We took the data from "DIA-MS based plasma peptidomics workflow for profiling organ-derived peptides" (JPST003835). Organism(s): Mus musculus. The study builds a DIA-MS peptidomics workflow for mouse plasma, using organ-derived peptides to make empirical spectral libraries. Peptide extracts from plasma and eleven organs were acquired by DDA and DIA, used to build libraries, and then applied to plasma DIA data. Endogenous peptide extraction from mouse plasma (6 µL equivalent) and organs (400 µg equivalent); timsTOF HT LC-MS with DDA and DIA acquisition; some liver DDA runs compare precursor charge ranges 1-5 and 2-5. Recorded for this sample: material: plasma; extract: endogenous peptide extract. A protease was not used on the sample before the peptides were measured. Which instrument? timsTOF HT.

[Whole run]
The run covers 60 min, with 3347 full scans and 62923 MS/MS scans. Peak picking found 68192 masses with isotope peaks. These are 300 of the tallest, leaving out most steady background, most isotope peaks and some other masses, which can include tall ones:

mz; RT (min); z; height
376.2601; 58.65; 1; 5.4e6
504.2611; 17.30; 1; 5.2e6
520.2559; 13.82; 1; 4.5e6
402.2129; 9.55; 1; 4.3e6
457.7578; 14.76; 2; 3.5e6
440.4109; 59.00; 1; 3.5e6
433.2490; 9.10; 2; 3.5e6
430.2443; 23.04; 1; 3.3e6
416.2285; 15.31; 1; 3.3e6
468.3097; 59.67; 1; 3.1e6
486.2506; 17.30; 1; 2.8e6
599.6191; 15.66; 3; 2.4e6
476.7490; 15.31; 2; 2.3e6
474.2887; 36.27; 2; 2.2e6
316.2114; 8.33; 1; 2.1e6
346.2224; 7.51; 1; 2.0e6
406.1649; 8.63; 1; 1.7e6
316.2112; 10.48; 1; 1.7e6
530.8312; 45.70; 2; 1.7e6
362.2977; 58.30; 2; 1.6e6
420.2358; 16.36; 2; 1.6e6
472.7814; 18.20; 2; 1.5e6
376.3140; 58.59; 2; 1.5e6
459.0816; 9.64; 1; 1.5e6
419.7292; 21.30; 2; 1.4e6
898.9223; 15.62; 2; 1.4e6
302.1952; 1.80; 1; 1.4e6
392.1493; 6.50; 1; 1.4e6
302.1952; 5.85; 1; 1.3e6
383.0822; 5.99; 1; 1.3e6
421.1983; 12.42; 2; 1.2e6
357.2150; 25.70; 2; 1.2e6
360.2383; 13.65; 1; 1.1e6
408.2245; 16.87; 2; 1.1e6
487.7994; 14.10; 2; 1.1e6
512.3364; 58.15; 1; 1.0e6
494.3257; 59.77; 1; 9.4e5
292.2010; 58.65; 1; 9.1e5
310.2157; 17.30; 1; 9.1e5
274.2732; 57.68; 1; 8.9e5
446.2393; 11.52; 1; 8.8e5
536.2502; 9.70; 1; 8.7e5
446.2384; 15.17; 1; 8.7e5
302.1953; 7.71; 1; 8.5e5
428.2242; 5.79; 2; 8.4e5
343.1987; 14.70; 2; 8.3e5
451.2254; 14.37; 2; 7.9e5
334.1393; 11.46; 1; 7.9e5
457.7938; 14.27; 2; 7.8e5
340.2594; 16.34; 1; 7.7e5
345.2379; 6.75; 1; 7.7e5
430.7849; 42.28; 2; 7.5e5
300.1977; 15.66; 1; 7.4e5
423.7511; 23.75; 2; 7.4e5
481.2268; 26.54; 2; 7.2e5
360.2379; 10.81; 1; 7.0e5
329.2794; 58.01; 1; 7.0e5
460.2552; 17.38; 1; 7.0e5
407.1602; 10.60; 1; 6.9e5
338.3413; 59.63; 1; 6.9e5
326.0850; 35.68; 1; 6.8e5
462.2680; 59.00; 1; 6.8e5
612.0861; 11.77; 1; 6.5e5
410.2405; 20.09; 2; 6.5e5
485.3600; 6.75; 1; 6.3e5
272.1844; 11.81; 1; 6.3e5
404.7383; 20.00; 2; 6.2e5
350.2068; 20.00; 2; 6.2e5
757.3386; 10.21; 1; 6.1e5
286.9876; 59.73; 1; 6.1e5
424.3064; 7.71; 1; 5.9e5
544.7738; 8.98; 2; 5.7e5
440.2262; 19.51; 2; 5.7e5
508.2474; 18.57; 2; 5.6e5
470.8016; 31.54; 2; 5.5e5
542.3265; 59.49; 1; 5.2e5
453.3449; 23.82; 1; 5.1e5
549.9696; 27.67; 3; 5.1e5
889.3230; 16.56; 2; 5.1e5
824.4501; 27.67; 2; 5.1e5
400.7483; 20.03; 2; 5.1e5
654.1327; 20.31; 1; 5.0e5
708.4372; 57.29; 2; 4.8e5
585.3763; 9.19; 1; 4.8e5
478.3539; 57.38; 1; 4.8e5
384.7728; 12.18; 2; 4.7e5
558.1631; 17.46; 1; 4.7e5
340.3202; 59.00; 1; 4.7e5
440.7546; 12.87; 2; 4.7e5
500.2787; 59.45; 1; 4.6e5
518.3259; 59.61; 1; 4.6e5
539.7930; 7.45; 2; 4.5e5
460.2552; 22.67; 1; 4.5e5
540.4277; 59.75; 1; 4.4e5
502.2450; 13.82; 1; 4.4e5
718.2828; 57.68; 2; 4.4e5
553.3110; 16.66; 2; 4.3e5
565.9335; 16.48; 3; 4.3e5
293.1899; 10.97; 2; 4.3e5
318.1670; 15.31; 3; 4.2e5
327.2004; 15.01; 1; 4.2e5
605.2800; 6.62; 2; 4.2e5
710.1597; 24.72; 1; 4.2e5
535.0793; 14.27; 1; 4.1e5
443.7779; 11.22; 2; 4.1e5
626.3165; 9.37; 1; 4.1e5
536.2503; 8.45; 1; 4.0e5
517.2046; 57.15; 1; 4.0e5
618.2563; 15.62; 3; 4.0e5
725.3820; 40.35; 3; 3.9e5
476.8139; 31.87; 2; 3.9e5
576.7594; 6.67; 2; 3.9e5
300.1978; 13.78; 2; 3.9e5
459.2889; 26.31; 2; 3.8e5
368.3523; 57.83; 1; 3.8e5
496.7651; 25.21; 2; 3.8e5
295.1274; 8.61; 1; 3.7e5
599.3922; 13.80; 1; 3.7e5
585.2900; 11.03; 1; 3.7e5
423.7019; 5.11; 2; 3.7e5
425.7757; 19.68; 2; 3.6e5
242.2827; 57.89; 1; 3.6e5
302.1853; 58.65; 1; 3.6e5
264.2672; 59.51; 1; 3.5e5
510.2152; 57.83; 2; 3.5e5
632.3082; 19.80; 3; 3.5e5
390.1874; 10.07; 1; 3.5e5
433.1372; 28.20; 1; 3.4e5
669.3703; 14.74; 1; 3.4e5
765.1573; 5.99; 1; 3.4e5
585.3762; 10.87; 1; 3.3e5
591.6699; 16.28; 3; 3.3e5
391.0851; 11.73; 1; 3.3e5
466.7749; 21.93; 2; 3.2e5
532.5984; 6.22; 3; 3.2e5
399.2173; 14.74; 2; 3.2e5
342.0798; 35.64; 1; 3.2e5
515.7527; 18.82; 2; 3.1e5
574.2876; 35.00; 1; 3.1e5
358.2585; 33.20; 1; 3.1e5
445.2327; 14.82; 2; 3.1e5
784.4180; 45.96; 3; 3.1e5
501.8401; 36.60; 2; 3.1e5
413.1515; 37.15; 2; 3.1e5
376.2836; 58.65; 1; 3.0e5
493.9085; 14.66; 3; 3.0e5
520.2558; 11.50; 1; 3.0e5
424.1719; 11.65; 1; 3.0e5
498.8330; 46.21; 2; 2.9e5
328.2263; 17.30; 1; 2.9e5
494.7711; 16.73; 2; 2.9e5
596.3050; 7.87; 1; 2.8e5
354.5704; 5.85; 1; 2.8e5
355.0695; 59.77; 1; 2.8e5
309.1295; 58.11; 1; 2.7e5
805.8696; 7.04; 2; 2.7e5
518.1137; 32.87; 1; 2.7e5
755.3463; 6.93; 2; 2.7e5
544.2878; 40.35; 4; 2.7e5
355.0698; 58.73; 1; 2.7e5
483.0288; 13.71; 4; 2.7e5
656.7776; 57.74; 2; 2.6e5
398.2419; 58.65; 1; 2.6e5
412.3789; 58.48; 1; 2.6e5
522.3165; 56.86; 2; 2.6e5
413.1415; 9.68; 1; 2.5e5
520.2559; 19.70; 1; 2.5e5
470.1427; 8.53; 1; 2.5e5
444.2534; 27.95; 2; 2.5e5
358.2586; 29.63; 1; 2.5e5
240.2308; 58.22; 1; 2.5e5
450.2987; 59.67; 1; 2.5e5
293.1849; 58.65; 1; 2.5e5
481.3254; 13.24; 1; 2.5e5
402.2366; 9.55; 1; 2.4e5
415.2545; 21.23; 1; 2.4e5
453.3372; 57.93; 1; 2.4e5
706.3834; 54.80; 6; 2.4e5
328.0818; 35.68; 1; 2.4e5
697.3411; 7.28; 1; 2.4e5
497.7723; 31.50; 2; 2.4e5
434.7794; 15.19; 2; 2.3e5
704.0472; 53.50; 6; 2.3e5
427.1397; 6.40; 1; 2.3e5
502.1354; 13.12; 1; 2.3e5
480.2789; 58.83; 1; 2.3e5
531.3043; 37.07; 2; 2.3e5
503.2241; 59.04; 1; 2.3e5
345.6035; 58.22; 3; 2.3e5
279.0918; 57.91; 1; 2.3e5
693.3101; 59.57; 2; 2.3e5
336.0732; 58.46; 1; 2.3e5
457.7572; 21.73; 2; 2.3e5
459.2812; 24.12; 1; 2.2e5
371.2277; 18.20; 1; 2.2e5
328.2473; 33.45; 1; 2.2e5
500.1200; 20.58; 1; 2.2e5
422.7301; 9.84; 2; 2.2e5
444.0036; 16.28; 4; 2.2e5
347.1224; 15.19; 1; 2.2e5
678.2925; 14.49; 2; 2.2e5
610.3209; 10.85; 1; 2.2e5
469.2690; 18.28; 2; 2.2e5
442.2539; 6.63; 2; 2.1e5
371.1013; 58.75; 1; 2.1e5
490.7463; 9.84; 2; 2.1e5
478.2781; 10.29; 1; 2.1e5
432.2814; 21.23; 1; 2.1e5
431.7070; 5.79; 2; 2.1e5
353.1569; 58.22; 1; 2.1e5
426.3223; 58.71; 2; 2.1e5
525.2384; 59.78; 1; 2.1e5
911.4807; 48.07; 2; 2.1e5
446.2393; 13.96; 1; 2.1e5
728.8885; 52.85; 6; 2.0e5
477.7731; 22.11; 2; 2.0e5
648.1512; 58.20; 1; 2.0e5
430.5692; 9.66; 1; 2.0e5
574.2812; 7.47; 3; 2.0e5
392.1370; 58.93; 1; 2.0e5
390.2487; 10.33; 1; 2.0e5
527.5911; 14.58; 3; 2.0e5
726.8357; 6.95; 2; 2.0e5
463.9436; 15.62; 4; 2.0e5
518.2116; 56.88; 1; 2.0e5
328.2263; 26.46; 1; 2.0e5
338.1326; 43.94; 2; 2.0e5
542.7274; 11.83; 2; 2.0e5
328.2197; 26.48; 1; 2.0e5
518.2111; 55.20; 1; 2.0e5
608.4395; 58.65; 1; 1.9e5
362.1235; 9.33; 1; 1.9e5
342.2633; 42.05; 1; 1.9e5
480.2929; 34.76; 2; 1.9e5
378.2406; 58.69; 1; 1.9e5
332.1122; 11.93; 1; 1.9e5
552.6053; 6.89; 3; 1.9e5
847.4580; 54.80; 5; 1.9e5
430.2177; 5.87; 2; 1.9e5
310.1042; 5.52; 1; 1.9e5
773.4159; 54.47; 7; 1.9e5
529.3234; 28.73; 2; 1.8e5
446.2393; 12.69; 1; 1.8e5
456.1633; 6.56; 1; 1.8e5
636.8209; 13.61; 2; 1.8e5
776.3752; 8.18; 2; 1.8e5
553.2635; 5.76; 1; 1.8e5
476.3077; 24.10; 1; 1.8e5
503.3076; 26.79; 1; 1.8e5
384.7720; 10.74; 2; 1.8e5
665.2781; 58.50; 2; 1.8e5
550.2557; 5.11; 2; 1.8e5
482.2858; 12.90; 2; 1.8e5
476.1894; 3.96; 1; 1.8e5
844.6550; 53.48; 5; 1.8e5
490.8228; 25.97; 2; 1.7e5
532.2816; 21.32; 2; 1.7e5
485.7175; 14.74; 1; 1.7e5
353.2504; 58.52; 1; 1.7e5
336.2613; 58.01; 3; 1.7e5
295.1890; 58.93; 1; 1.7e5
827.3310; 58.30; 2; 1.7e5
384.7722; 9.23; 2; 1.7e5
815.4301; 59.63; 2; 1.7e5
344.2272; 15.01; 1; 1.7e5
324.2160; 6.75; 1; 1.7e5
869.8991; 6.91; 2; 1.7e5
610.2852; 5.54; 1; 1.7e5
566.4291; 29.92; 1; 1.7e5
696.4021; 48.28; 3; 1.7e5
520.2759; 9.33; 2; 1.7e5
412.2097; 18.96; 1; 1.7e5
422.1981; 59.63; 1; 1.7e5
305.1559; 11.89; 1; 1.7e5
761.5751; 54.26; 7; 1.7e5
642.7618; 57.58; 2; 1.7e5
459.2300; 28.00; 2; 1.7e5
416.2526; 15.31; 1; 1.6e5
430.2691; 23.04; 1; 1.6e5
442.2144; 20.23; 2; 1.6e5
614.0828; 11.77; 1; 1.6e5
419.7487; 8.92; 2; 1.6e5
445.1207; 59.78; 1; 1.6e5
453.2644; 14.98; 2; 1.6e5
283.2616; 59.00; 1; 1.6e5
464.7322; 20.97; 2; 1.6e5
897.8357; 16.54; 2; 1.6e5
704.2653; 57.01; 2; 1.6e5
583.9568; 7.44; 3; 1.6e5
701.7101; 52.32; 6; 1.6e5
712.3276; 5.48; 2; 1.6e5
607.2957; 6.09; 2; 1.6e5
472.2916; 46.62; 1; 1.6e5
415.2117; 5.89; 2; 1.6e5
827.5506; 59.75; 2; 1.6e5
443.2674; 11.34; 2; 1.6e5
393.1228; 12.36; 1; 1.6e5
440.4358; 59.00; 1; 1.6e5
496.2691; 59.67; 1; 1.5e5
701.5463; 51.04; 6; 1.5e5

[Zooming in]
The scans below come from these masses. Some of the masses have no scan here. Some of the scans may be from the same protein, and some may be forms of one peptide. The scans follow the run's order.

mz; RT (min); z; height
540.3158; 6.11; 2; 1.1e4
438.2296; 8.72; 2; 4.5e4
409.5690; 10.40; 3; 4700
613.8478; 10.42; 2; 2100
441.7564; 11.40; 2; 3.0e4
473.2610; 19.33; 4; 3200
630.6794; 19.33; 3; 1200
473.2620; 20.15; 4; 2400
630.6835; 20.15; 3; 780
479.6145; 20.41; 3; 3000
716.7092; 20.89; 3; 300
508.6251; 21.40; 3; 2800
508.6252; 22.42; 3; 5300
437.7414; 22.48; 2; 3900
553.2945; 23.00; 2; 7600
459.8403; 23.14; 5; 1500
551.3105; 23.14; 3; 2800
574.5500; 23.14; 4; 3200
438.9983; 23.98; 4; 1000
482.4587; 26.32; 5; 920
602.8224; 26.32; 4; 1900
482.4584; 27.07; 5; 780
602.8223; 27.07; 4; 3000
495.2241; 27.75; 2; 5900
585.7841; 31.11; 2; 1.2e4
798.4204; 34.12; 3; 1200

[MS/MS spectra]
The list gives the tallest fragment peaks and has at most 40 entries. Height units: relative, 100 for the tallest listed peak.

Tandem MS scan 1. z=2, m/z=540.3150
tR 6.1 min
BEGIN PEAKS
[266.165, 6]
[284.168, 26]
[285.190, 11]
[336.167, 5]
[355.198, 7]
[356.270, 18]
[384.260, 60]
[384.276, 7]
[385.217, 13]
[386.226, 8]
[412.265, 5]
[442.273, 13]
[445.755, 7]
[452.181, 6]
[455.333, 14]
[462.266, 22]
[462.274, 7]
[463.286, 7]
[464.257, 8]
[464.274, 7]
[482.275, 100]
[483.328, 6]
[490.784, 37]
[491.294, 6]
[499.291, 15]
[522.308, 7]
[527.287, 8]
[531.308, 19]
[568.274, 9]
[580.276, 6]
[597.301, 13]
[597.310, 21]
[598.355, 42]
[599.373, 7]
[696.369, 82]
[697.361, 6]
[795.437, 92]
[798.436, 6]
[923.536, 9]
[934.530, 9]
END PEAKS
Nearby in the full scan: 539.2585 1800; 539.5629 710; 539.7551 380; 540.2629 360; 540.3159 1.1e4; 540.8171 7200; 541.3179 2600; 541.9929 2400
Top candidate: VGKVVDPTHK - 0.99
Peak identities: 284.168 y_2 | 285.190 b_3 | 336.167 int PTH | 384.260 b_4 | 385.217 y_3 | 455.333 a_5 | 462.266 y_8(2+) | 464.257 y_4-H2O | 482.275 y_4 | 483.328 b_5 | 490.784 y_9(2+) | 531.308 parent-H2O(2+) | 580.276 y_5-NH3 | 597.301 y_5 | 598.355 b_6 | 696.369 y_6 | 795.437 y_7 | 923.536 y_8

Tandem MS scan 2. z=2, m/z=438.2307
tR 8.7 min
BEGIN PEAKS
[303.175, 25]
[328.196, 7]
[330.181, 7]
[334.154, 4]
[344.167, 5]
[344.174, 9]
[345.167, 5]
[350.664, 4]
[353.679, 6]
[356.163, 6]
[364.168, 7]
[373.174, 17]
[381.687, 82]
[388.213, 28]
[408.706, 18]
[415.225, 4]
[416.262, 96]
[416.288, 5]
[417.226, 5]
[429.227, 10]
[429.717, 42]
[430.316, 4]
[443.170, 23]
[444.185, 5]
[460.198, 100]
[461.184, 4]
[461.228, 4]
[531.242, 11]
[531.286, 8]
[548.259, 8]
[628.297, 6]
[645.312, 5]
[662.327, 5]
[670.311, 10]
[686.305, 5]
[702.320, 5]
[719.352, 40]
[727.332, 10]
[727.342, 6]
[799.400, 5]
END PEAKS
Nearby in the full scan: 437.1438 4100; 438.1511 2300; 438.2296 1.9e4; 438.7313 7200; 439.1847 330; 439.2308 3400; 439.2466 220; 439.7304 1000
Top candidate: RGMDARGL - 0.99
Peak identities: 328.196 y_3-NH3 | 344.174 b_6(2+) | 345.167 b_3 | 364.168 b_7-NH3(2+) | 416.262 y_4 | 429.227 parent-H2O(2+) | 429.717 parent-NH3(2+) | 443.170 b_4-NH3 | 460.198 b_4 | 531.242 b_5 | 531.286 y_5 | 645.312 y_6-NH3 | 662.327 y_6 | 670.311 b_6-NH3 | 702.320 y_7-NH3 | 719.352 y_7 | 727.332 b_7-NH3

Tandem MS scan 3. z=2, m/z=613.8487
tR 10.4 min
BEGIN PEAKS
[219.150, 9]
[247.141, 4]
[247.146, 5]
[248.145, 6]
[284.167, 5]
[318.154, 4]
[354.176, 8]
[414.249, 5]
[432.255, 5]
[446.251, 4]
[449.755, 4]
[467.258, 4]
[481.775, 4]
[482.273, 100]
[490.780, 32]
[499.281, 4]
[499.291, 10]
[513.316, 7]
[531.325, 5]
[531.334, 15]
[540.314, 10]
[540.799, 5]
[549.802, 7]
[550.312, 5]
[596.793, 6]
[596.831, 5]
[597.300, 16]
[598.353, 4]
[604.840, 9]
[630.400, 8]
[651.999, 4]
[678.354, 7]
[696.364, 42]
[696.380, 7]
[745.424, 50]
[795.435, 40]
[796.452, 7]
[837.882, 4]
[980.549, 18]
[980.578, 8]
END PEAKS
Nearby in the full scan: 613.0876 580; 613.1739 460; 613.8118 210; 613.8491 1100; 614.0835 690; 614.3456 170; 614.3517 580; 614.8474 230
Against scan 1, this peptide measures about 147.07 Da heavier. The peaks in common include that scan's y_2, y_4, y_5, y_6, y_7 and y_9(2+). Moved by the same mass: scan 1's b_3 to 432.255 (b_4 here), b_4 to 531.325 (b_5 here), b_5 to 630.400 (b_6 here), b_6 to 745.424 (b_7 here).
Top candidate: FVGKVVDPTHK - 0.99
Peak identities: 219.150 a_2 | 247.146 b_2 | 284.167 y_2 | 414.249 b_4-H2O | 432.255 b_4 | 481.775 y_9-H2O(2+) | 482.273 y_4 | 490.780 y_9(2+) | 513.316 b_5-H2O | 531.325 b_5 | 540.314 y_10(2+) | 540.799 b_10(2+) | 597.300 y_5 | 604.840 parent-H2O(2+) | 630.400 b_6 | 678.354 y_6-H2O | 696.364 y_6 | 745.424 b_7 | 795.435 y_7 | 980.549 y_9

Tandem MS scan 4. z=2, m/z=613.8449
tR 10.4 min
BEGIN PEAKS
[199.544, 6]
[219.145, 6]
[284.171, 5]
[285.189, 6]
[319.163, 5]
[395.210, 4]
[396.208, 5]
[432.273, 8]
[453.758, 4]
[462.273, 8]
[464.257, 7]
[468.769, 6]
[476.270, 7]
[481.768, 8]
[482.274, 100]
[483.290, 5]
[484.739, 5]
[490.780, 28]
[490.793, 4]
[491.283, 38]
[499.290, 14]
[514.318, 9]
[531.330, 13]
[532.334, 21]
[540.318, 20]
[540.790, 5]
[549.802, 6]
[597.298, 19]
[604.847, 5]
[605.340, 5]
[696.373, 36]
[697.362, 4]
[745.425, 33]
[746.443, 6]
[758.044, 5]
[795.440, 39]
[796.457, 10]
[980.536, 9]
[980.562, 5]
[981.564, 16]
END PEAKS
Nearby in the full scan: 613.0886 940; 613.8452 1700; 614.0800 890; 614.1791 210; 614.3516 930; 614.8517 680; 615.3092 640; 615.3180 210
Same precursor as scan 3 and at about the same time. Recurring here: scan 3's y_2, y_4, y_5, y_6, y_7, y_9, y_9(2+) and y_10(2+).
Top candidate: FVGKVVDPTHK - 0.90
Peak identities: 219.145 a_2 | 284.171 y_2 | 453.758 y_8-NH3(2+) | 462.273 y_8(2+) | 464.257 y_4-H2O | 481.768 y_9-H2O(2+) | 482.274 y_4 | 490.780 y_9(2+) | 531.330 b_5 | 540.318 y_10(2+) | 540.790 b_10(2+) | 597.298 y_5 | 604.847 parent-H2O(2+) | 605.340 parent-NH3(2+) | 696.373 y_6 | 745.425 b_7 | 795.440 y_7 | 980.562 y_9

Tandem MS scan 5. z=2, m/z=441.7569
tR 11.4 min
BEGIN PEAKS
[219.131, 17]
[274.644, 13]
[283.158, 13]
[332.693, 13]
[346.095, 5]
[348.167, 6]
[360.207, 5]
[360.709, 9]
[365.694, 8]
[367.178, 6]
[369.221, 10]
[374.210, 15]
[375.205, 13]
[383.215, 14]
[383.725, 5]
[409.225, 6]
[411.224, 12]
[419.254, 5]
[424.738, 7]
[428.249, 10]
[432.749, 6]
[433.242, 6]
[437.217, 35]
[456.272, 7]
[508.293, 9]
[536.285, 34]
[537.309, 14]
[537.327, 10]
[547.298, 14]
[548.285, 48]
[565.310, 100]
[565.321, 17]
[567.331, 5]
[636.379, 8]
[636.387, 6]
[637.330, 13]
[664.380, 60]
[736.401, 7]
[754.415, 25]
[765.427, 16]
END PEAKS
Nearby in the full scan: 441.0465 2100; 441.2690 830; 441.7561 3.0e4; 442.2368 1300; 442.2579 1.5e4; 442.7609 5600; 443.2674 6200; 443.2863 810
Top candidate: KGLEHVTV - 0.99
Peak identities: 219.131 y_2 | 274.644 b_5-NH3(2+) | 283.158 b_5(2+) | 332.693 b_6(2+) | 374.210 b_7-H2O(2+) | 383.215 b_7(2+) | 411.224 b_4-NH3 | 428.249 b_4 | 432.749 parent-H2O(2+) | 433.242 parent-NH3(2+) | 437.217 int GLEH | 547.298 b_5-H2O | 548.285 b_5-NH3 | 565.310 b_5 | 636.379 a_6 | 664.380 b_6 | 736.401 y_7-H2O | 754.415 y_7 | 765.427 b_7

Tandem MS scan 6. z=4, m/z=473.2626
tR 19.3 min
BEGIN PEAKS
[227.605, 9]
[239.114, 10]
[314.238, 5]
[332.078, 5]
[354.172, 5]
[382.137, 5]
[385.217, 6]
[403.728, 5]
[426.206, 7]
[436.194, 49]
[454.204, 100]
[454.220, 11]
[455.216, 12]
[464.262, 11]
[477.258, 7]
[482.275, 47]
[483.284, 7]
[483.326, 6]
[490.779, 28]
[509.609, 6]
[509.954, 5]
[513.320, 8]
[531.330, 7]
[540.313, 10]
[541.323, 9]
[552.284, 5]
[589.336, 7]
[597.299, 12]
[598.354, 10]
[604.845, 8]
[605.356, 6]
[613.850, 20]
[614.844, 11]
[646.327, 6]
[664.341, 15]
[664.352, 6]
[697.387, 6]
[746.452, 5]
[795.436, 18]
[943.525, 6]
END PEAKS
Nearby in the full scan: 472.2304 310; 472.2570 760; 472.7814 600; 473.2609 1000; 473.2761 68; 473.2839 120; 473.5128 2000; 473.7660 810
Relative to scan 3, this peptide measures about 663.34 Da heavier. Recurring here: scan 3's y_4, y_5, y_7, y_9(2+) and y_10(2+).
Top candidate: HTQSPIFVGKVVDPTHK - 0.99
Peak identities: 227.605 b_4(2+) | 239.114 b_2 | 385.217 y_3 | 426.206 a_4 | 436.194 b_4-H2O | 454.204 b_4 | 464.262 y_4-H2O | 482.275 y_4 | 490.779 y_9(2+) | 540.313 y_10(2+) | 597.299 y_5 | 604.845 y_11-H2O(2+) | 613.850 y_11(2+) | 646.327 b_6-H2O | 664.341 b_6 | 795.436 y_7

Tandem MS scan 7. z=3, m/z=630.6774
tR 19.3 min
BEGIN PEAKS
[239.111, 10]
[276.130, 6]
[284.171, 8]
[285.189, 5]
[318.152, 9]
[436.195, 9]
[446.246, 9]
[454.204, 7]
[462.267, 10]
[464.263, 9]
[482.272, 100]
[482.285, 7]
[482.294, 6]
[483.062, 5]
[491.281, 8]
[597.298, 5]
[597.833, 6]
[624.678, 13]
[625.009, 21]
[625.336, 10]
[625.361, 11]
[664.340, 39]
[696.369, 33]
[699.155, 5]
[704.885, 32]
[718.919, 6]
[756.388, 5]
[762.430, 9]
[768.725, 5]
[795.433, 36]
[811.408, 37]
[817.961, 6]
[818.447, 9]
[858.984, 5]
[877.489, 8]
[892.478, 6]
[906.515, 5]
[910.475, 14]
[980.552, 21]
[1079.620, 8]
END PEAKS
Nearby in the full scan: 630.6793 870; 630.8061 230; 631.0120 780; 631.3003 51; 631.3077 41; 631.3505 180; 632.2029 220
Same neutral mass as scan 6, in a different charge state and at about the same time. Shared peaks include scan 6's b_2, b_4, b_6, y_4, y_5 and y_7.
Top candidate: HTQSPIFVGKVVDPTHK - 0.99
Peak identities: 239.111 b_2 | 276.130 b_5(2+) | 284.171 y_2 | 285.189 int VGK | 436.195 b_4-H2O | 454.204 b_4 | 462.267 y_8(2+) | 464.263 y_4-H2O | 482.272 y_4 | 597.298 y_5 | 597.833 b_11(2+) | 624.678 parent-H2O(3+) | 625.009 parent-H2O(3+) iso1 | 664.340 b_6 | 696.369 y_6 | 704.885 b_13(2+) | 718.919 y_13(2+) | 762.430 y_14(2+) | 795.433 y_7 | 811.408 b_7 | 910.475 b_8 | 980.552 y_9 | 1079.620 y_10

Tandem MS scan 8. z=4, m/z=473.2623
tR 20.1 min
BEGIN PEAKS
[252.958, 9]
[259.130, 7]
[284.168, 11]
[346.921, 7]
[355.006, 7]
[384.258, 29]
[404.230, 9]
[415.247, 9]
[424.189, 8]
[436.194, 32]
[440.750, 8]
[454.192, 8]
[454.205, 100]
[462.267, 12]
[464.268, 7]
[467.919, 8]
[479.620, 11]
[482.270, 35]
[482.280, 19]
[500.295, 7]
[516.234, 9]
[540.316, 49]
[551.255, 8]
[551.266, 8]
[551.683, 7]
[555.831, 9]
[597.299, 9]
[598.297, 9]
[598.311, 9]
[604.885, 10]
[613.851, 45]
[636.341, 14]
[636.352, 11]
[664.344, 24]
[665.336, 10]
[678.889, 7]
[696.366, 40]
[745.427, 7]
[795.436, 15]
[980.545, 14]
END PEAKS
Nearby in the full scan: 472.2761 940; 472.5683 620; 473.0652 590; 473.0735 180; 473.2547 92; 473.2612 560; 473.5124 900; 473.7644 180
Same precursor as scan 6. The peaks in common include scan 6's b_4, b_6, y_4, y_5, y_7, y_10(2+) and y_11(2+).
Top candidate: HTQSPIFVGKVVDPTHK - 0.99
Peak identities: 284.168 y_2 | 384.258 int VGKV | 436.194 b_4-H2O | 454.205 b_4 | 462.267 y_8(2+) | 464.268 y_4-H2O | 479.620 y_13(3+) | 482.270 y_4 | 540.316 y_10(2+) | 551.255 b_5 | 597.299 y_5 | 613.851 y_11(2+) | 664.344 b_6 | 696.366 y_6 | 795.436 y_7 | 980.545 y_9

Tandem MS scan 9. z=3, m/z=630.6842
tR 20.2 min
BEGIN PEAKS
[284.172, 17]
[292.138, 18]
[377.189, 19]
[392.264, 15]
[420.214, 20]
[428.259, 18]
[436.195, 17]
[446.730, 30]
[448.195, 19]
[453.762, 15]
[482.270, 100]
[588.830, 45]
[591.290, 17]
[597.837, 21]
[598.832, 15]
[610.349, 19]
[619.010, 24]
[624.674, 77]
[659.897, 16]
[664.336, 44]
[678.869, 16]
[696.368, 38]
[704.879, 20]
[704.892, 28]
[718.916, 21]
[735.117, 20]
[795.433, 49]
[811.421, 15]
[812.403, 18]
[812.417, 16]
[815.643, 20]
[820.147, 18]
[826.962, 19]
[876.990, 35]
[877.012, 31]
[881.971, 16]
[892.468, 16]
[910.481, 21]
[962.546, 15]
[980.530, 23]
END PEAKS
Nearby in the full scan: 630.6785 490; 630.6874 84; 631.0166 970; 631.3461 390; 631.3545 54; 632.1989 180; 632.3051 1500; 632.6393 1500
The same neutral mass as scan 6, at another charge. The peaks in common include scan 6's b_6, y_4 and y_7.
Top candidate: HTQSPIFVGKVVDPTHK - 0.99
Peak identities: 284.172 y_2 | 436.195 b_4-H2O | 446.730 b_8-H2O(2+) | 453.762 y_8-NH3(2+) | 482.270 y_4 | 588.830 b_11-H2O(2+) | 597.837 b_11(2+) | 624.674 parent-H2O(3+) | 664.336 b_6 | 696.368 y_6 | 704.879 b_13(2+) | 718.916 y_13(2+) | 795.433 y_7 | 811.421 b_7 | 876.990 y_16(2+) | 892.468 b_8-H2O | 910.481 b_8 | 962.546 y_9-H2O

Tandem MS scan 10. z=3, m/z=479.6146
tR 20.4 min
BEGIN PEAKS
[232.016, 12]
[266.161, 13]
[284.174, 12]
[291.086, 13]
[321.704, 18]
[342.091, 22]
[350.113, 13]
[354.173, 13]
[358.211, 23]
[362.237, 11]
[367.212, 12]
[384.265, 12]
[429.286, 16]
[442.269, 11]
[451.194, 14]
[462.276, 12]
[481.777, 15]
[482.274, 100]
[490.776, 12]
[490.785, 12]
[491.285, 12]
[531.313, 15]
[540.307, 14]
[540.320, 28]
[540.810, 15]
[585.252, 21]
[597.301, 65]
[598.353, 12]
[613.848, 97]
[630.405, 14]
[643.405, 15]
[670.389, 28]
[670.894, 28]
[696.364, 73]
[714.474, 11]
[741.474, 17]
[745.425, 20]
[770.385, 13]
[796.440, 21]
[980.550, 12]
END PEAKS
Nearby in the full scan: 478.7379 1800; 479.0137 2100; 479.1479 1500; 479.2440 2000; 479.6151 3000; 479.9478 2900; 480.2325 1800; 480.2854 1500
Top candidate: PIFVGKVVDPTHK - 0.50; PLFVGKVVDPTHK - 0.50
The I/L forms fit the peaks equally well.
Peak identities under the best match: 266.161 y_2-H2O | 284.174 y_2 | 321.704 b_6(2+) | 358.211 b_3 | 362.237 b_7-H2O(2+) | 367.212 y_3-H2O | 384.265 int VGKV | 442.269 int KVVD | 451.194 int DPTH | 462.276 y_8(2+) | 481.777 y_9-H2O(2+) | 482.274 y_4 | 490.776 y_9(2+) | 531.313 y_10-H2O(2+) | 540.320 y_10(2+) | 597.301 y_5 | 613.848 y_11(2+) | 670.389 y_12(2+) | 670.894 y_12(2+) iso1 | 696.364 y_6 | 741.474 b_7 | 980.550 y_9

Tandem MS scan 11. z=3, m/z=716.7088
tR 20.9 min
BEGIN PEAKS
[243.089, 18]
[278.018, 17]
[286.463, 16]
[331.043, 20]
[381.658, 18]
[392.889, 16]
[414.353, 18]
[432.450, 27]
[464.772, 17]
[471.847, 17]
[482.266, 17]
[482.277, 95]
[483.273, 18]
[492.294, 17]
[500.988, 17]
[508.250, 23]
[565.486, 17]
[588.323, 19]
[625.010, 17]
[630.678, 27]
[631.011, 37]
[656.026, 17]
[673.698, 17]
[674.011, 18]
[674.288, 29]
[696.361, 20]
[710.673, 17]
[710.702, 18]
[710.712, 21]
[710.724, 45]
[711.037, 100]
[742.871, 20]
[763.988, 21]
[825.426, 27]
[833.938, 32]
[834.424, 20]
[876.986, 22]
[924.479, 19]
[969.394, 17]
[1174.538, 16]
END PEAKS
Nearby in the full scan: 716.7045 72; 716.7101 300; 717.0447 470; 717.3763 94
Relative to scan 9, this peptide measures about 258.07 Da heavier. Recurring here: scan 9's y_4, y_6 and y_16(2+).
Top candidate: EEHTQSPIFVGKVVDPTHK - 0.60
Peak identities: 482.266 y_9-NH3(2+) | 482.277 y_4 | 630.678 y_17(3+) | 631.011 y_17(3+) iso1 | 673.698 y_18(3+) | 696.361 y_6 | 710.702 parent-H2O(3+) | 711.037 parent-NH3(3+) | 825.426 b_15-NH3(2+) | 833.938 b_15(2+) | 876.986 y_16(2+) | 924.479 b_17-NH3(2+)

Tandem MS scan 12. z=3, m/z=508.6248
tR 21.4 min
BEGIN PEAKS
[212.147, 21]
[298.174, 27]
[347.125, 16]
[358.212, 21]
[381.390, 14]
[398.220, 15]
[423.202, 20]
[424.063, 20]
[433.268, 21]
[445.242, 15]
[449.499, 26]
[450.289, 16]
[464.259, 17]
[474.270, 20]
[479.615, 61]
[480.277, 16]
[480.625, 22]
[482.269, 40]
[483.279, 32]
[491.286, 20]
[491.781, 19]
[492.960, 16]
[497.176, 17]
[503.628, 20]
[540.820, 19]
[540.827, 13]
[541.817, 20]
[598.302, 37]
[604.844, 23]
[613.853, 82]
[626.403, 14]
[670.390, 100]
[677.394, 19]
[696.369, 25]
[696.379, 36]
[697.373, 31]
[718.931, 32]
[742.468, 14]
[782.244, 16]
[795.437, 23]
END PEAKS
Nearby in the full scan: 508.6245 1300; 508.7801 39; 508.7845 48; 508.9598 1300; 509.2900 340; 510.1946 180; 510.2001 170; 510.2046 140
Top candidate: SPIFVGKVVDPTHK - 0.50; SPLFVGKVVDPTHK - 0.50
The I/L forms fit the peaks equally well.
Peak identities under the best match: 298.174 b_3 | 358.212 int PIF | 398.220 y_7(2+) | 445.242 b_4 | 464.259 y_4-H2O | 479.615 y_13(3+) | 482.269 y_4 | 604.844 y_11-H2O(2+) | 613.853 y_11(2+) | 670.390 y_12(2+) | 696.369 y_6 | 718.931 y_13(2+) | 795.437 y_7

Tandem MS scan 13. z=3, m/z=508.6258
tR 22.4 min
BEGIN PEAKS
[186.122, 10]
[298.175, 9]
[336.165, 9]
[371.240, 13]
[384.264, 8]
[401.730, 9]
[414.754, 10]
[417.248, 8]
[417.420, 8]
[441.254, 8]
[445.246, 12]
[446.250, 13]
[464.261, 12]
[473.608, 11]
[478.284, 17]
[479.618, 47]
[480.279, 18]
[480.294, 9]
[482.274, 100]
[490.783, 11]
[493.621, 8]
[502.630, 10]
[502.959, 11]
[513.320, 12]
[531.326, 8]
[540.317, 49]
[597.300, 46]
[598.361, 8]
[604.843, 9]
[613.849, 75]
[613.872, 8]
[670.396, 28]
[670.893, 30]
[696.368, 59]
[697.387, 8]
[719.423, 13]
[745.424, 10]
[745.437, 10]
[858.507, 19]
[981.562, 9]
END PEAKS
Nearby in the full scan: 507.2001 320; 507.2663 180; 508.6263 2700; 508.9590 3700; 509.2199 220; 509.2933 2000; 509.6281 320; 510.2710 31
Top candidate: SPIFVGKVVDPTHK - 0.50; SPLFVGKVVDPTHK - 0.50
The I/L forms fit the peaks equally well.
Peak identities under the best match: 298.175 b_3 | 384.264 int VGKV | 414.754 b_8(2+) | 417.248 a_4 | 445.246 b_4 | 464.261 y_4-H2O | 479.618 y_13(3+) | 482.274 y_4 | 490.783 y_9(2+) | 502.630 parent-H2O(3+) | 502.959 parent-NH3(3+) | 540.317 y_10(2+) | 597.300 y_5 | 604.843 y_11-H2O(2+) | 613.849 y_11(2+) | 670.396 y_12(2+) | 670.893 y_12(2+) iso1 | 696.368 y_6

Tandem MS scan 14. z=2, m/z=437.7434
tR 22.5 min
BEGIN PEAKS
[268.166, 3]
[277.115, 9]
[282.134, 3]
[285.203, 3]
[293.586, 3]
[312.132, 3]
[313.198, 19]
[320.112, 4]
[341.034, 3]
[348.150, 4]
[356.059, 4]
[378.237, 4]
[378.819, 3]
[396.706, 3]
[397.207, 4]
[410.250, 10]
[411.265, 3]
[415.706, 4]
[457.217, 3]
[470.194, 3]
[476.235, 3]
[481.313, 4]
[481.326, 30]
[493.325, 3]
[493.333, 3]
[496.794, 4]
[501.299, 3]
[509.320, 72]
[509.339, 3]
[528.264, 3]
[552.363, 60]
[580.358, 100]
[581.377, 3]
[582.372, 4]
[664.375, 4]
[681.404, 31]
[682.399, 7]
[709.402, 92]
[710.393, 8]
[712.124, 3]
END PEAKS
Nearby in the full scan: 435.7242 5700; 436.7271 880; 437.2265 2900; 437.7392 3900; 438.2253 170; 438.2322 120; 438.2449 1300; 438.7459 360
Top candidate: RGVPVAEF - 0.98
Peak identities: 268.166 int PVA | 277.115 y_2-H2O | 285.203 a_3 | 313.198 b_3 | 348.150 y_3-H2O | 397.207 int PVAE | 410.250 b_4 | 481.326 a_5 | 509.320 b_5 | 552.363 a_6 | 580.358 b_6 | 681.404 a_7 | 709.402 b_7

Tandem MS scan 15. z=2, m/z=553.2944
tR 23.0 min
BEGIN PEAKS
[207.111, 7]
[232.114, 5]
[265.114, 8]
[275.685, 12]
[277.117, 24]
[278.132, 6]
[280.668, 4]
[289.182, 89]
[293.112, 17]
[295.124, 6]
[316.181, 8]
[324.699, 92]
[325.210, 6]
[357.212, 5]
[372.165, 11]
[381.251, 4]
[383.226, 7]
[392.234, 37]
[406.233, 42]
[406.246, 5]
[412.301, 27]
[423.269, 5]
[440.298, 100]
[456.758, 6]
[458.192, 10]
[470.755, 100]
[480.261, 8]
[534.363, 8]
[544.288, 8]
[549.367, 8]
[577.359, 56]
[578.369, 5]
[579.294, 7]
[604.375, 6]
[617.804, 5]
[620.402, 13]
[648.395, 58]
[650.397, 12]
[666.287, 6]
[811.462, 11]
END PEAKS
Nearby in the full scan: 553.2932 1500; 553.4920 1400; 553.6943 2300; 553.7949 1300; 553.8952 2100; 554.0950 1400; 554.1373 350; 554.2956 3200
Top candidate: RGLIHAYEF - 0.99
Peak identities: 277.117 y_2-H2O | 280.668 b_5-NH3(2+) | 289.182 b_5(2+) | 293.112 int YE | 324.699 b_6(2+) | 372.165 int HAY | 406.233 b_7(2+) | 412.301 a_4 | 423.269 b_4-NH3 | 440.298 b_4 | 458.192 y_3 | 470.755 b_8(2+) | 544.288 parent-H2O(2+) | 577.359 b_5 | 620.402 a_6 | 648.395 b_6 | 666.287 y_5 | 811.462 b_7

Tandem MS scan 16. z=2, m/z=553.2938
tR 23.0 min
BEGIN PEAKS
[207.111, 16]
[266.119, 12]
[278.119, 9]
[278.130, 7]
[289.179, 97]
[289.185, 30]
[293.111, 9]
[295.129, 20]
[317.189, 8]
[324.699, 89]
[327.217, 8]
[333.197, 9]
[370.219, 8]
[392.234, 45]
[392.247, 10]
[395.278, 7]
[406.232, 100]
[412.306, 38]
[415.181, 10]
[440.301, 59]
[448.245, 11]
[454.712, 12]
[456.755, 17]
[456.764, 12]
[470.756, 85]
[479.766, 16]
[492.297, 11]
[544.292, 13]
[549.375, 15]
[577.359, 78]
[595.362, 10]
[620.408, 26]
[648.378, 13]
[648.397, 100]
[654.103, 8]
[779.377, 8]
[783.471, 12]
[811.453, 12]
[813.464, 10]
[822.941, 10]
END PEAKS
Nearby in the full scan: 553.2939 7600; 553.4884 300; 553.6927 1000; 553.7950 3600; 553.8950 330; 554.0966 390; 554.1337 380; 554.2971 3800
Same precursor as scan 15 and at about the same time. The peaks in common include that scan's b_4, b_5, b_5(2+), b_6, b_6(2+), b_7, b_7(2+) and b_8(2+).
Top candidate: RGLIHAYEF - 0.99
Peak identities: 289.179 b_5(2+) | 295.129 y_2 | 324.699 b_6(2+) | 327.217 b_3 | 406.232 b_7(2+) | 412.306 a_4 | 440.301 b_4 | 470.756 b_8(2+) | 544.292 parent-H2O(2+) | 577.359 b_5 | 648.397 b_6 | 779.377 y_6 | 783.471 a_7 | 811.453 b_7

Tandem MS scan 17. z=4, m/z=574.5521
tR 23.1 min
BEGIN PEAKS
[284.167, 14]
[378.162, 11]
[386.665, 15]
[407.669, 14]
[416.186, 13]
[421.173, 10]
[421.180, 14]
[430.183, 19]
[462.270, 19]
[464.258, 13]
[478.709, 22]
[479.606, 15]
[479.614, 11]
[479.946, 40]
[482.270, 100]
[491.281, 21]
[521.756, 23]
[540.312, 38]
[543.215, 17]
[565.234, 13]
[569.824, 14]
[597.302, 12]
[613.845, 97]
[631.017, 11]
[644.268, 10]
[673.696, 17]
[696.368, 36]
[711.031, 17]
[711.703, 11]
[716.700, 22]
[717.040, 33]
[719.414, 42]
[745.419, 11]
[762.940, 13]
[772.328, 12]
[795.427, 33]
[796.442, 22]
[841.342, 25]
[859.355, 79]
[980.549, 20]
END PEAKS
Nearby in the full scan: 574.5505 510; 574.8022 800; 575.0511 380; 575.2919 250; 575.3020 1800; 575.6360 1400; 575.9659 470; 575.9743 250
Against scan 9, this peptide measures about 405.15 Da heavier. The peaks in common include that scan's y_2, y_4, y_6 and y_7.
Top candidate: FEEHTQSPIFVGKVVDPTHK - 0.99
Peak identities: 284.167 y_2 | 378.162 a_3 | 386.665 b_6(2+) | 421.180 b_7-H2O(2+) | 430.183 b_7(2+) | 462.270 y_8(2+) | 464.258 y_4-H2O | 478.709 b_8(2+) | 479.614 y_13(3+) | 482.270 y_4 | 540.312 y_10(2+) | 543.215 b_4 | 597.302 y_5 | 613.845 y_11(2+) | 644.268 b_5 | 673.696 y_18(3+) | 696.368 y_6 | 716.700 y_19(3+) | 717.040 b_19(3+) | 772.328 b_6 | 795.427 y_7 | 841.342 b_7-H2O | 859.355 b_7 | 980.549 y_9

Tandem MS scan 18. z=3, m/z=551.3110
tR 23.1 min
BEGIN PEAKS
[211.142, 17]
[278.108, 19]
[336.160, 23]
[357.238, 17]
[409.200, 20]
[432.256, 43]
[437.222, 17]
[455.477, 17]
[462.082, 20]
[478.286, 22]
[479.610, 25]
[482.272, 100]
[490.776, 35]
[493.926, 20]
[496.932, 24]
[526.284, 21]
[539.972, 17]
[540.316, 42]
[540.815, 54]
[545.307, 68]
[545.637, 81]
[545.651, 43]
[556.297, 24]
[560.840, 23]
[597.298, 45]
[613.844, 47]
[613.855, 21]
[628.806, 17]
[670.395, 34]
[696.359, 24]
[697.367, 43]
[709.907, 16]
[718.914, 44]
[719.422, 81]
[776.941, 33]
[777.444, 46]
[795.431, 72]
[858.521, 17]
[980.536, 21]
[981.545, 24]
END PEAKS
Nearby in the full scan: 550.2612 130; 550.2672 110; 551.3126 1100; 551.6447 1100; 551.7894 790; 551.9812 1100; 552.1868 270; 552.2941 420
Top candidate: QSPIFVGKVVDPTHK - 0.50; QSPLFVGKVVDPTHK - 0.50
The I/L forms fit the peaks equally well.
Peak identities under the best match: 211.142 int PI | 409.200 b_4-NH3 | 432.256 int FVGK | 479.610 y_13(3+) | 482.272 y_4 | 490.776 y_9(2+) | 540.316 y_10(2+) | 540.815 y_10(2+) iso1 | 545.307 parent-H2O(3+) | 545.637 parent-NH3(3+) | 597.298 y_5 | 613.844 y_11(2+) | 670.395 y_12(2+) | 696.359 y_6 | 709.907 y_13-H2O(2+) | 718.914 y_13(2+) | 795.431 y_7 | 980.536 y_9 | 981.545 y_9 iso1

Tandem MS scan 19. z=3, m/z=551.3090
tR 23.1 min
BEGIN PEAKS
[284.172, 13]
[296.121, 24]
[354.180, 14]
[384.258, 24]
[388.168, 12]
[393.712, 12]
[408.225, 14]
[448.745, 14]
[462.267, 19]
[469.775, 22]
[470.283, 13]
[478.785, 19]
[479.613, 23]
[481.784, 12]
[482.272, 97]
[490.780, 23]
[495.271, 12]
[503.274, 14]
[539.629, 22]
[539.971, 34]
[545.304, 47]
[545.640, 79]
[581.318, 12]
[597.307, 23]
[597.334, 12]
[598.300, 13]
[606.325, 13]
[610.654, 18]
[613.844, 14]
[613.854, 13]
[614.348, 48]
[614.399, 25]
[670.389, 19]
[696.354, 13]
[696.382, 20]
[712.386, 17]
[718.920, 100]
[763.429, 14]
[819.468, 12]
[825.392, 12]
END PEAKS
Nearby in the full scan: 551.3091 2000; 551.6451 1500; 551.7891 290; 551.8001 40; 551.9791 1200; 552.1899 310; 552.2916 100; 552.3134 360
Top candidate: QSPIFVGKVVDPTHK - 0.50; QSPLFVGKVVDPTHK - 0.50
The I/L forms fit the peaks equally well.
Peak identities under the best match: 284.172 y_2 | 296.121 b_3-NH3 | 384.258 int VGKV | 408.225 b_4-H2O | 462.267 y_8(2+) | 469.775 b_9-H2O(2+) | 478.785 b_9(2+) | 479.613 y_13(3+) | 481.784 y_9-H2O(2+) | 482.272 y_4 | 490.780 y_9(2+) | 545.304 parent-H2O(3+) | 545.640 parent-NH3(3+) | 597.307 y_5 | 613.844 y_11(2+) | 670.389 y_12(2+) | 696.354 y_6 | 718.920 y_13(2+)

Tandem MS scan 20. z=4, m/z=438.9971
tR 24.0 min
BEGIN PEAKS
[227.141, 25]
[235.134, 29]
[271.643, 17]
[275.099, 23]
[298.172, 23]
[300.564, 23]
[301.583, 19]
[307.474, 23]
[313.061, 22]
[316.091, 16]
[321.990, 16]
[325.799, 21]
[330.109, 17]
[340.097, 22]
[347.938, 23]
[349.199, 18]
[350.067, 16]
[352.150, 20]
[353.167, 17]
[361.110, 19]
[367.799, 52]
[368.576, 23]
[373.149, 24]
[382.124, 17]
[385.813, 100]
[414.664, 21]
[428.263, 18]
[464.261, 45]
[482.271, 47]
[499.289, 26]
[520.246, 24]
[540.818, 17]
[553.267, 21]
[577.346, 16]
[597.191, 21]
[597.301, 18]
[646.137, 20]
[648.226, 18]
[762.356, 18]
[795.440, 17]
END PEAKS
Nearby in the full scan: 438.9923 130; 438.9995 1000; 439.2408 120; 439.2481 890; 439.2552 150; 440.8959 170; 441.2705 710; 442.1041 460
Relative to scan 7, this peptide measures about 137.05 Da lighter. The peaks in common include scan 7's y_4, y_5 and y_7.
Top candidate: TQSPIFVGKVVDPTHK - 0.60
Peak identities: 464.261 y_4-H2O | 482.271 y_4 | 597.301 y_5 | 795.440 y_7

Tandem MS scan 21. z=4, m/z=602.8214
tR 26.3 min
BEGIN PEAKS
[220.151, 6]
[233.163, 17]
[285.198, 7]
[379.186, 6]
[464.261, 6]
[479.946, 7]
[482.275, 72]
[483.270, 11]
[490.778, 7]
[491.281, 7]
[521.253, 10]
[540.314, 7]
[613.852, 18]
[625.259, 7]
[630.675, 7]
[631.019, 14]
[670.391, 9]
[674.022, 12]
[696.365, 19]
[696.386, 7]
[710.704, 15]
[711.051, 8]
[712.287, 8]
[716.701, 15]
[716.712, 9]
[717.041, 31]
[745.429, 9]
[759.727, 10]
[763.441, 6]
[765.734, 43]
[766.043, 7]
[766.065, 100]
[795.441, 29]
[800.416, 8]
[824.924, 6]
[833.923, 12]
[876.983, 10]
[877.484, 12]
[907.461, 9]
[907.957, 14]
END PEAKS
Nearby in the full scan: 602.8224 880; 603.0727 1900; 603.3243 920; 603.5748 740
Relative to scan 17, this peptide measures about 113.08 Da heavier. The peaks in common include scan 17's y_4, y_6, y_7, y_10(2+), y_11(2+) and y_19(3+).
Top candidate: IFEEHTQSPIFVGKVVDPTHK - 0.99
Peak identities: 233.163 a_2 | 379.186 b_6(2+) | 464.261 y_4-H2O | 482.275 y_4 | 490.778 y_9(2+) | 491.281 y_9(2+) iso1 | 540.314 y_10(2+) | 613.852 y_11(2+) | 630.675 y_17(3+) | 670.391 y_12(2+) | 696.365 y_6 | 716.712 y_19(3+) | 765.734 y_20(3+) | 766.065 y_20(3+) iso1 | 795.441 y_7 | 876.983 y_16(2+) | 877.484 y_16(2+) iso1

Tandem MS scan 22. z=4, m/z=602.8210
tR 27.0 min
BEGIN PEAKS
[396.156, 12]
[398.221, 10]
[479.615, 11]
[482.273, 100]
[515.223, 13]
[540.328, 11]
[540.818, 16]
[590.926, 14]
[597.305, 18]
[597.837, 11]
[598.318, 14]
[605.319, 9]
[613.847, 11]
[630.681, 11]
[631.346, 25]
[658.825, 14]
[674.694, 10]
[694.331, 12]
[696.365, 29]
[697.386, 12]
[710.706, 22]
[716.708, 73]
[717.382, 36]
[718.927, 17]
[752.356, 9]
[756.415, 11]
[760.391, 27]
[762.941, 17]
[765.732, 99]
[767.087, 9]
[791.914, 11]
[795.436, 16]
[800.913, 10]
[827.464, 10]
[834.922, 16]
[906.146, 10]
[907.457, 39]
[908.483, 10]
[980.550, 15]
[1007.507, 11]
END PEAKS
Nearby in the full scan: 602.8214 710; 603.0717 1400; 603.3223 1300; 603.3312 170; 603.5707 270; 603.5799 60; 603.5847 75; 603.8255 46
Same precursor as scan 21. Shared peaks include that scan's y_4, y_6, y_7, y_11(2+), y_17(3+), y_19(3+) and y_20(3+).
Top candidate: IFEEHTQSPIFVGKVVDPTHK - 0.99
Peak identities: 398.221 y_7(2+) | 479.615 y_13(3+) | 482.273 y_4 | 597.305 y_5 | 598.318 parent-H2O(4+) | 613.847 y_11(2+) | 630.681 y_17(3+) | 696.365 y_6 | 716.708 y_19(3+) | 718.927 y_13(2+) | 765.732 y_20(3+) | 795.436 y_7 | 980.550 y_9

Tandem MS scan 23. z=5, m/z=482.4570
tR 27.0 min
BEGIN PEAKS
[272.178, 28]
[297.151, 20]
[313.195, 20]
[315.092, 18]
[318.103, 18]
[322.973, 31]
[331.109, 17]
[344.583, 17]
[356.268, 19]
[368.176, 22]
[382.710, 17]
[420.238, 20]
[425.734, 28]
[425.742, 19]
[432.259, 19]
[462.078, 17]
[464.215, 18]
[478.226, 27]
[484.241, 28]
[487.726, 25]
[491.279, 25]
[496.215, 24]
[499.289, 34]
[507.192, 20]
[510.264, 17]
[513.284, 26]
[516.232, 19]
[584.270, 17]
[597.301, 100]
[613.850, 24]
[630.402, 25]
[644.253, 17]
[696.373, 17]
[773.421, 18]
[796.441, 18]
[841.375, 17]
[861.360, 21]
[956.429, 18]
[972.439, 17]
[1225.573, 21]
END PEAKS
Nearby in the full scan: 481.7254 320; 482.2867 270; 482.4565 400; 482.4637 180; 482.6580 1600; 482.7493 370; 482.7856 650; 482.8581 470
Same neutral mass as scan 22, in a different charge state and at about the same time. Shared peaks include that scan's y_5, y_6 and y_11(2+).
Top candidate: IFEEHTQSPIFVGKVVDPTHK - 0.60
Peak identities: 597.301 y_5 | 613.850 y_11(2+) | 696.373 y_6 | 972.439 b_8

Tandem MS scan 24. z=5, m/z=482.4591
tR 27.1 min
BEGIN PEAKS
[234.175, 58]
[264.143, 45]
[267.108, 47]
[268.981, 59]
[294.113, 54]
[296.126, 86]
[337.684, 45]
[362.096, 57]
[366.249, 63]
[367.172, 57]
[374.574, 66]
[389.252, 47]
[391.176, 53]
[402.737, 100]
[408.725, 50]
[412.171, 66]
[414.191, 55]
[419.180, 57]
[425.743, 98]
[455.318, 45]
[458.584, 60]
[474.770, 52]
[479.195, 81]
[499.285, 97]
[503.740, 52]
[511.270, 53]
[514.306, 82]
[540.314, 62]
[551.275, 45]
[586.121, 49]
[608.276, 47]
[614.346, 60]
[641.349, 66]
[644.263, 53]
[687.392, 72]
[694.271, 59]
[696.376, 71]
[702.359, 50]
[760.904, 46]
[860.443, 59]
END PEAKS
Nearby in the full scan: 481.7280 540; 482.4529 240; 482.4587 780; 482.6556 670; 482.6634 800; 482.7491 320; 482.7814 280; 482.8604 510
Top candidate: IFEEHTQSPIFVGKVVDPTHK - 0.60
Peak identities: 540.314 y_10(2+) | 696.376 y_6

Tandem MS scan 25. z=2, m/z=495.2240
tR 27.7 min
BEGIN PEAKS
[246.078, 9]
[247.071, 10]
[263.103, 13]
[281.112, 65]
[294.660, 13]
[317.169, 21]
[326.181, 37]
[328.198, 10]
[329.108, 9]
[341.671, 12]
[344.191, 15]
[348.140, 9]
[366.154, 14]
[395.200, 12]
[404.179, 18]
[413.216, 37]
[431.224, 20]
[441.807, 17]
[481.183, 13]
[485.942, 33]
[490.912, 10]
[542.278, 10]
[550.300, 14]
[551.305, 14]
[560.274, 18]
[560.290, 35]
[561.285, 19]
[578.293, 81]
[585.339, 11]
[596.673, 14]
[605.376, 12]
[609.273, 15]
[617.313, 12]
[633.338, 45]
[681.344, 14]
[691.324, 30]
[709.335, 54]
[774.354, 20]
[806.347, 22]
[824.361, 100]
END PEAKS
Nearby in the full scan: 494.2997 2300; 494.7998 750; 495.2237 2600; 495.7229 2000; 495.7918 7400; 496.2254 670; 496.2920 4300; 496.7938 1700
Top candidate: GGTKSFMDF - 0.99
Peak identities: 263.103 y_2-H2O | 281.112 y_2 | 326.181 b_4-H2O | 344.191 b_4 | 413.216 b_5-H2O | 431.224 b_5 | 550.300 a_6 | 560.290 b_6-H2O | 578.293 b_6 | 691.324 b_7-H2O | 709.335 b_7 | 774.354 y_6 | 806.347 b_8-H2O | 824.361 b_8

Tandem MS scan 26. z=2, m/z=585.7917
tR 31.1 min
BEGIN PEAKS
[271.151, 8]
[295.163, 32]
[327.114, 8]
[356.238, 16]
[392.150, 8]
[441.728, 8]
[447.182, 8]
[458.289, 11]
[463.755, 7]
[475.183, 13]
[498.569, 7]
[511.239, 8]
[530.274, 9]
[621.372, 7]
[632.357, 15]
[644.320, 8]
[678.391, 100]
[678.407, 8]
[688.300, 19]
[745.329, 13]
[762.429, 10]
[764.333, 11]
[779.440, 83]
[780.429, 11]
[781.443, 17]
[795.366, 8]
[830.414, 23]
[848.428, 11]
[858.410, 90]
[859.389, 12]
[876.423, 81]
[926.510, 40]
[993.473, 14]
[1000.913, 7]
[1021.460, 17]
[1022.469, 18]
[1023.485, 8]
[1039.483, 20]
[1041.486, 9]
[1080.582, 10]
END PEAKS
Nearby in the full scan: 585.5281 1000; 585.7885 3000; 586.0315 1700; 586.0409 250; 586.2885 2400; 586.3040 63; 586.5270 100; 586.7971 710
Top candidate: EDFTGRGLYL - 0.99
Peak identities: 271.151 int GRG | 295.163 y_2 | 392.150 b_3 | 463.755 y_8(2+) | 475.183 b_4-H2O | 511.239 b_9-H2O(2+) | 621.372 y_5 | 678.391 y_6 | 688.300 b_6-H2O | 745.329 b_7-H2O | 779.440 y_7 | 848.428 a_8 | 858.410 b_8-H2O | 859.389 b_8-NH3 | 876.423 b_8 | 926.510 y_8 | 1021.460 b_9-H2O | 1022.469 b_9-NH3 | 1039.483 b_9

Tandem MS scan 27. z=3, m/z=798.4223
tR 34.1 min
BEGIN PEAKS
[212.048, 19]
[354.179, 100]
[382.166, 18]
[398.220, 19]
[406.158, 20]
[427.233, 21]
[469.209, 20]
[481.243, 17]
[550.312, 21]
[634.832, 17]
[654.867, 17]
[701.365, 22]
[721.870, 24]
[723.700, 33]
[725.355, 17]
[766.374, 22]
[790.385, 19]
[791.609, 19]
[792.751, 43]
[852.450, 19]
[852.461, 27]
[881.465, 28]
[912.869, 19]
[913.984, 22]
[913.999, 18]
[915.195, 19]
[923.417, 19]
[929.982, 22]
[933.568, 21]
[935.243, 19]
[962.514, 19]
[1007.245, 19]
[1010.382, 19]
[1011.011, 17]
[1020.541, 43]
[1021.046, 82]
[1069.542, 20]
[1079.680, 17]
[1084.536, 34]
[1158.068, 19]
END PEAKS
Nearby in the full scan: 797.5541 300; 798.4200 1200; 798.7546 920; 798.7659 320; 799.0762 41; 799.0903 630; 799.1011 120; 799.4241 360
Top candidate: IIFEEHTQSPIFVGKVVDPTH - 0.45; IIFEEHTQSPLFVGKVVDPTH - 0.45
The I/L forms fit the peaks equally well.
Peak identities under the best match: 354.179 y_3 | 398.220 y_7(2+) | 406.158 int FEE | 469.209 y_4 | 654.867 y_12(2+) | 721.870 b_12(2+) | 792.751 parent-NH3(3+) | 852.461 y_8 | 881.465 y_16(2+) | 1020.541 b_18(2+) | 1021.046 b_18(2+) iso1

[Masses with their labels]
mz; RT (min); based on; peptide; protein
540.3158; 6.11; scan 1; VGKVVDPTHK; Serpina1b (or a close relative)
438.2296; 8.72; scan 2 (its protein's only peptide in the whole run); RGMDARGL; Cstf2t (rests on one peptide)
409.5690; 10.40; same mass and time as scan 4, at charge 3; FVGKVVDPTHK; Serpina1b (or a close relative)
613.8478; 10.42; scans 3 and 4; FVGKVVDPTHK; Serpina1b (or a close relative)
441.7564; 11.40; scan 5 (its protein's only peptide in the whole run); KGLEHVTV; Eny2 (rests on one peptide)
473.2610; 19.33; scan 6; HTQSPIFVGKVVDPTHK; Serpina1b (or a close relative)
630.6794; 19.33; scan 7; HTQSPIFVGKVVDPTHK; Serpina1b (or a close relative)
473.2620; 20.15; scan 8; HTQSPIFVGKVVDPTHK; Serpina1b (or a close relative)
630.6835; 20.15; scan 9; HTQSPIFVGKVVDPTHK; Serpina1b (or a close relative)
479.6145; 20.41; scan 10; PIFVGKVVDPTHK (I or L uncertain); Serpina1b (or a close relative)
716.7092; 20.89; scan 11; EEHTQSPIFVGKVVDPTHK (uncertain); Serpina1b (or a close relative), if the peptide is right
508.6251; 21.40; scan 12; SPIFVGKVVDPTHK (I or L uncertain); Serpina1b (or a close relative)
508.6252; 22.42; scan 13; SPIFVGKVVDPTHK (I or L uncertain); Serpina1b (or a close relative)
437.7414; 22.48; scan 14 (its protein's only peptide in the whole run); RGVPVAEF; Sirt5 (rests on one peptide)
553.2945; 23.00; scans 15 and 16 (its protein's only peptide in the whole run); RGLIHAYEF; Fbxw8 (rests on one peptide)
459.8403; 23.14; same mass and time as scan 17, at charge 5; FEEHTQSPIFVGKVVDPTHK; Serpina1b (or a close relative)
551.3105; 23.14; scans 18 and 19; QSPIFVGKVVDPTHK (I or L uncertain); Serpina1b (or a close relative)
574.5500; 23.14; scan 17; FEEHTQSPIFVGKVVDPTHK; Serpina1b (or a close relative)
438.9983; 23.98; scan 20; TQSPIFVGKVVDPTHK (uncertain); Serpina1b (or a close relative), if the peptide is right
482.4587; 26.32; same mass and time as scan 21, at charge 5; IFEEHTQSPIFVGKVVDPTHK; Serpina1b (or a close relative)
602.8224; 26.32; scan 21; IFEEHTQSPIFVGKVVDPTHK; Serpina1b (or a close relative)
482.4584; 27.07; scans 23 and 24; IFEEHTQSPIFVGKVVDPTHK (uncertain); Serpina1b (or a close relative), if the peptide is right
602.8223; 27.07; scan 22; IFEEHTQSPIFVGKVVDPTHK; Serpina1b (or a close relative)
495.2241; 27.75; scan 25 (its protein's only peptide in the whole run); GGTKSFMDF; Tfip11 (rests on one peptide)
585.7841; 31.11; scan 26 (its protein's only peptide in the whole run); EDFTGRGLYL; Gucy1a1 (rests on one peptide)
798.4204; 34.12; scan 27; IIFEEHTQSPIFVGKVVDPTH (I or L uncertain); Serpina1b (or a close relative)

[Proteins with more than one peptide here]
- Scans 1, 3, 4, 6, 7, 8, 9, 10, 12, 13, 17, 18, 19, 21, 22 and 27: 9 peptides of Alpha-1-antitrypsin 1-2 (Serpina1b, P22599). These scans cover residues 392-413 of its 413 residues. Each could also come from a close relative. Scans 11, 20, 23 and 24 may belong here too.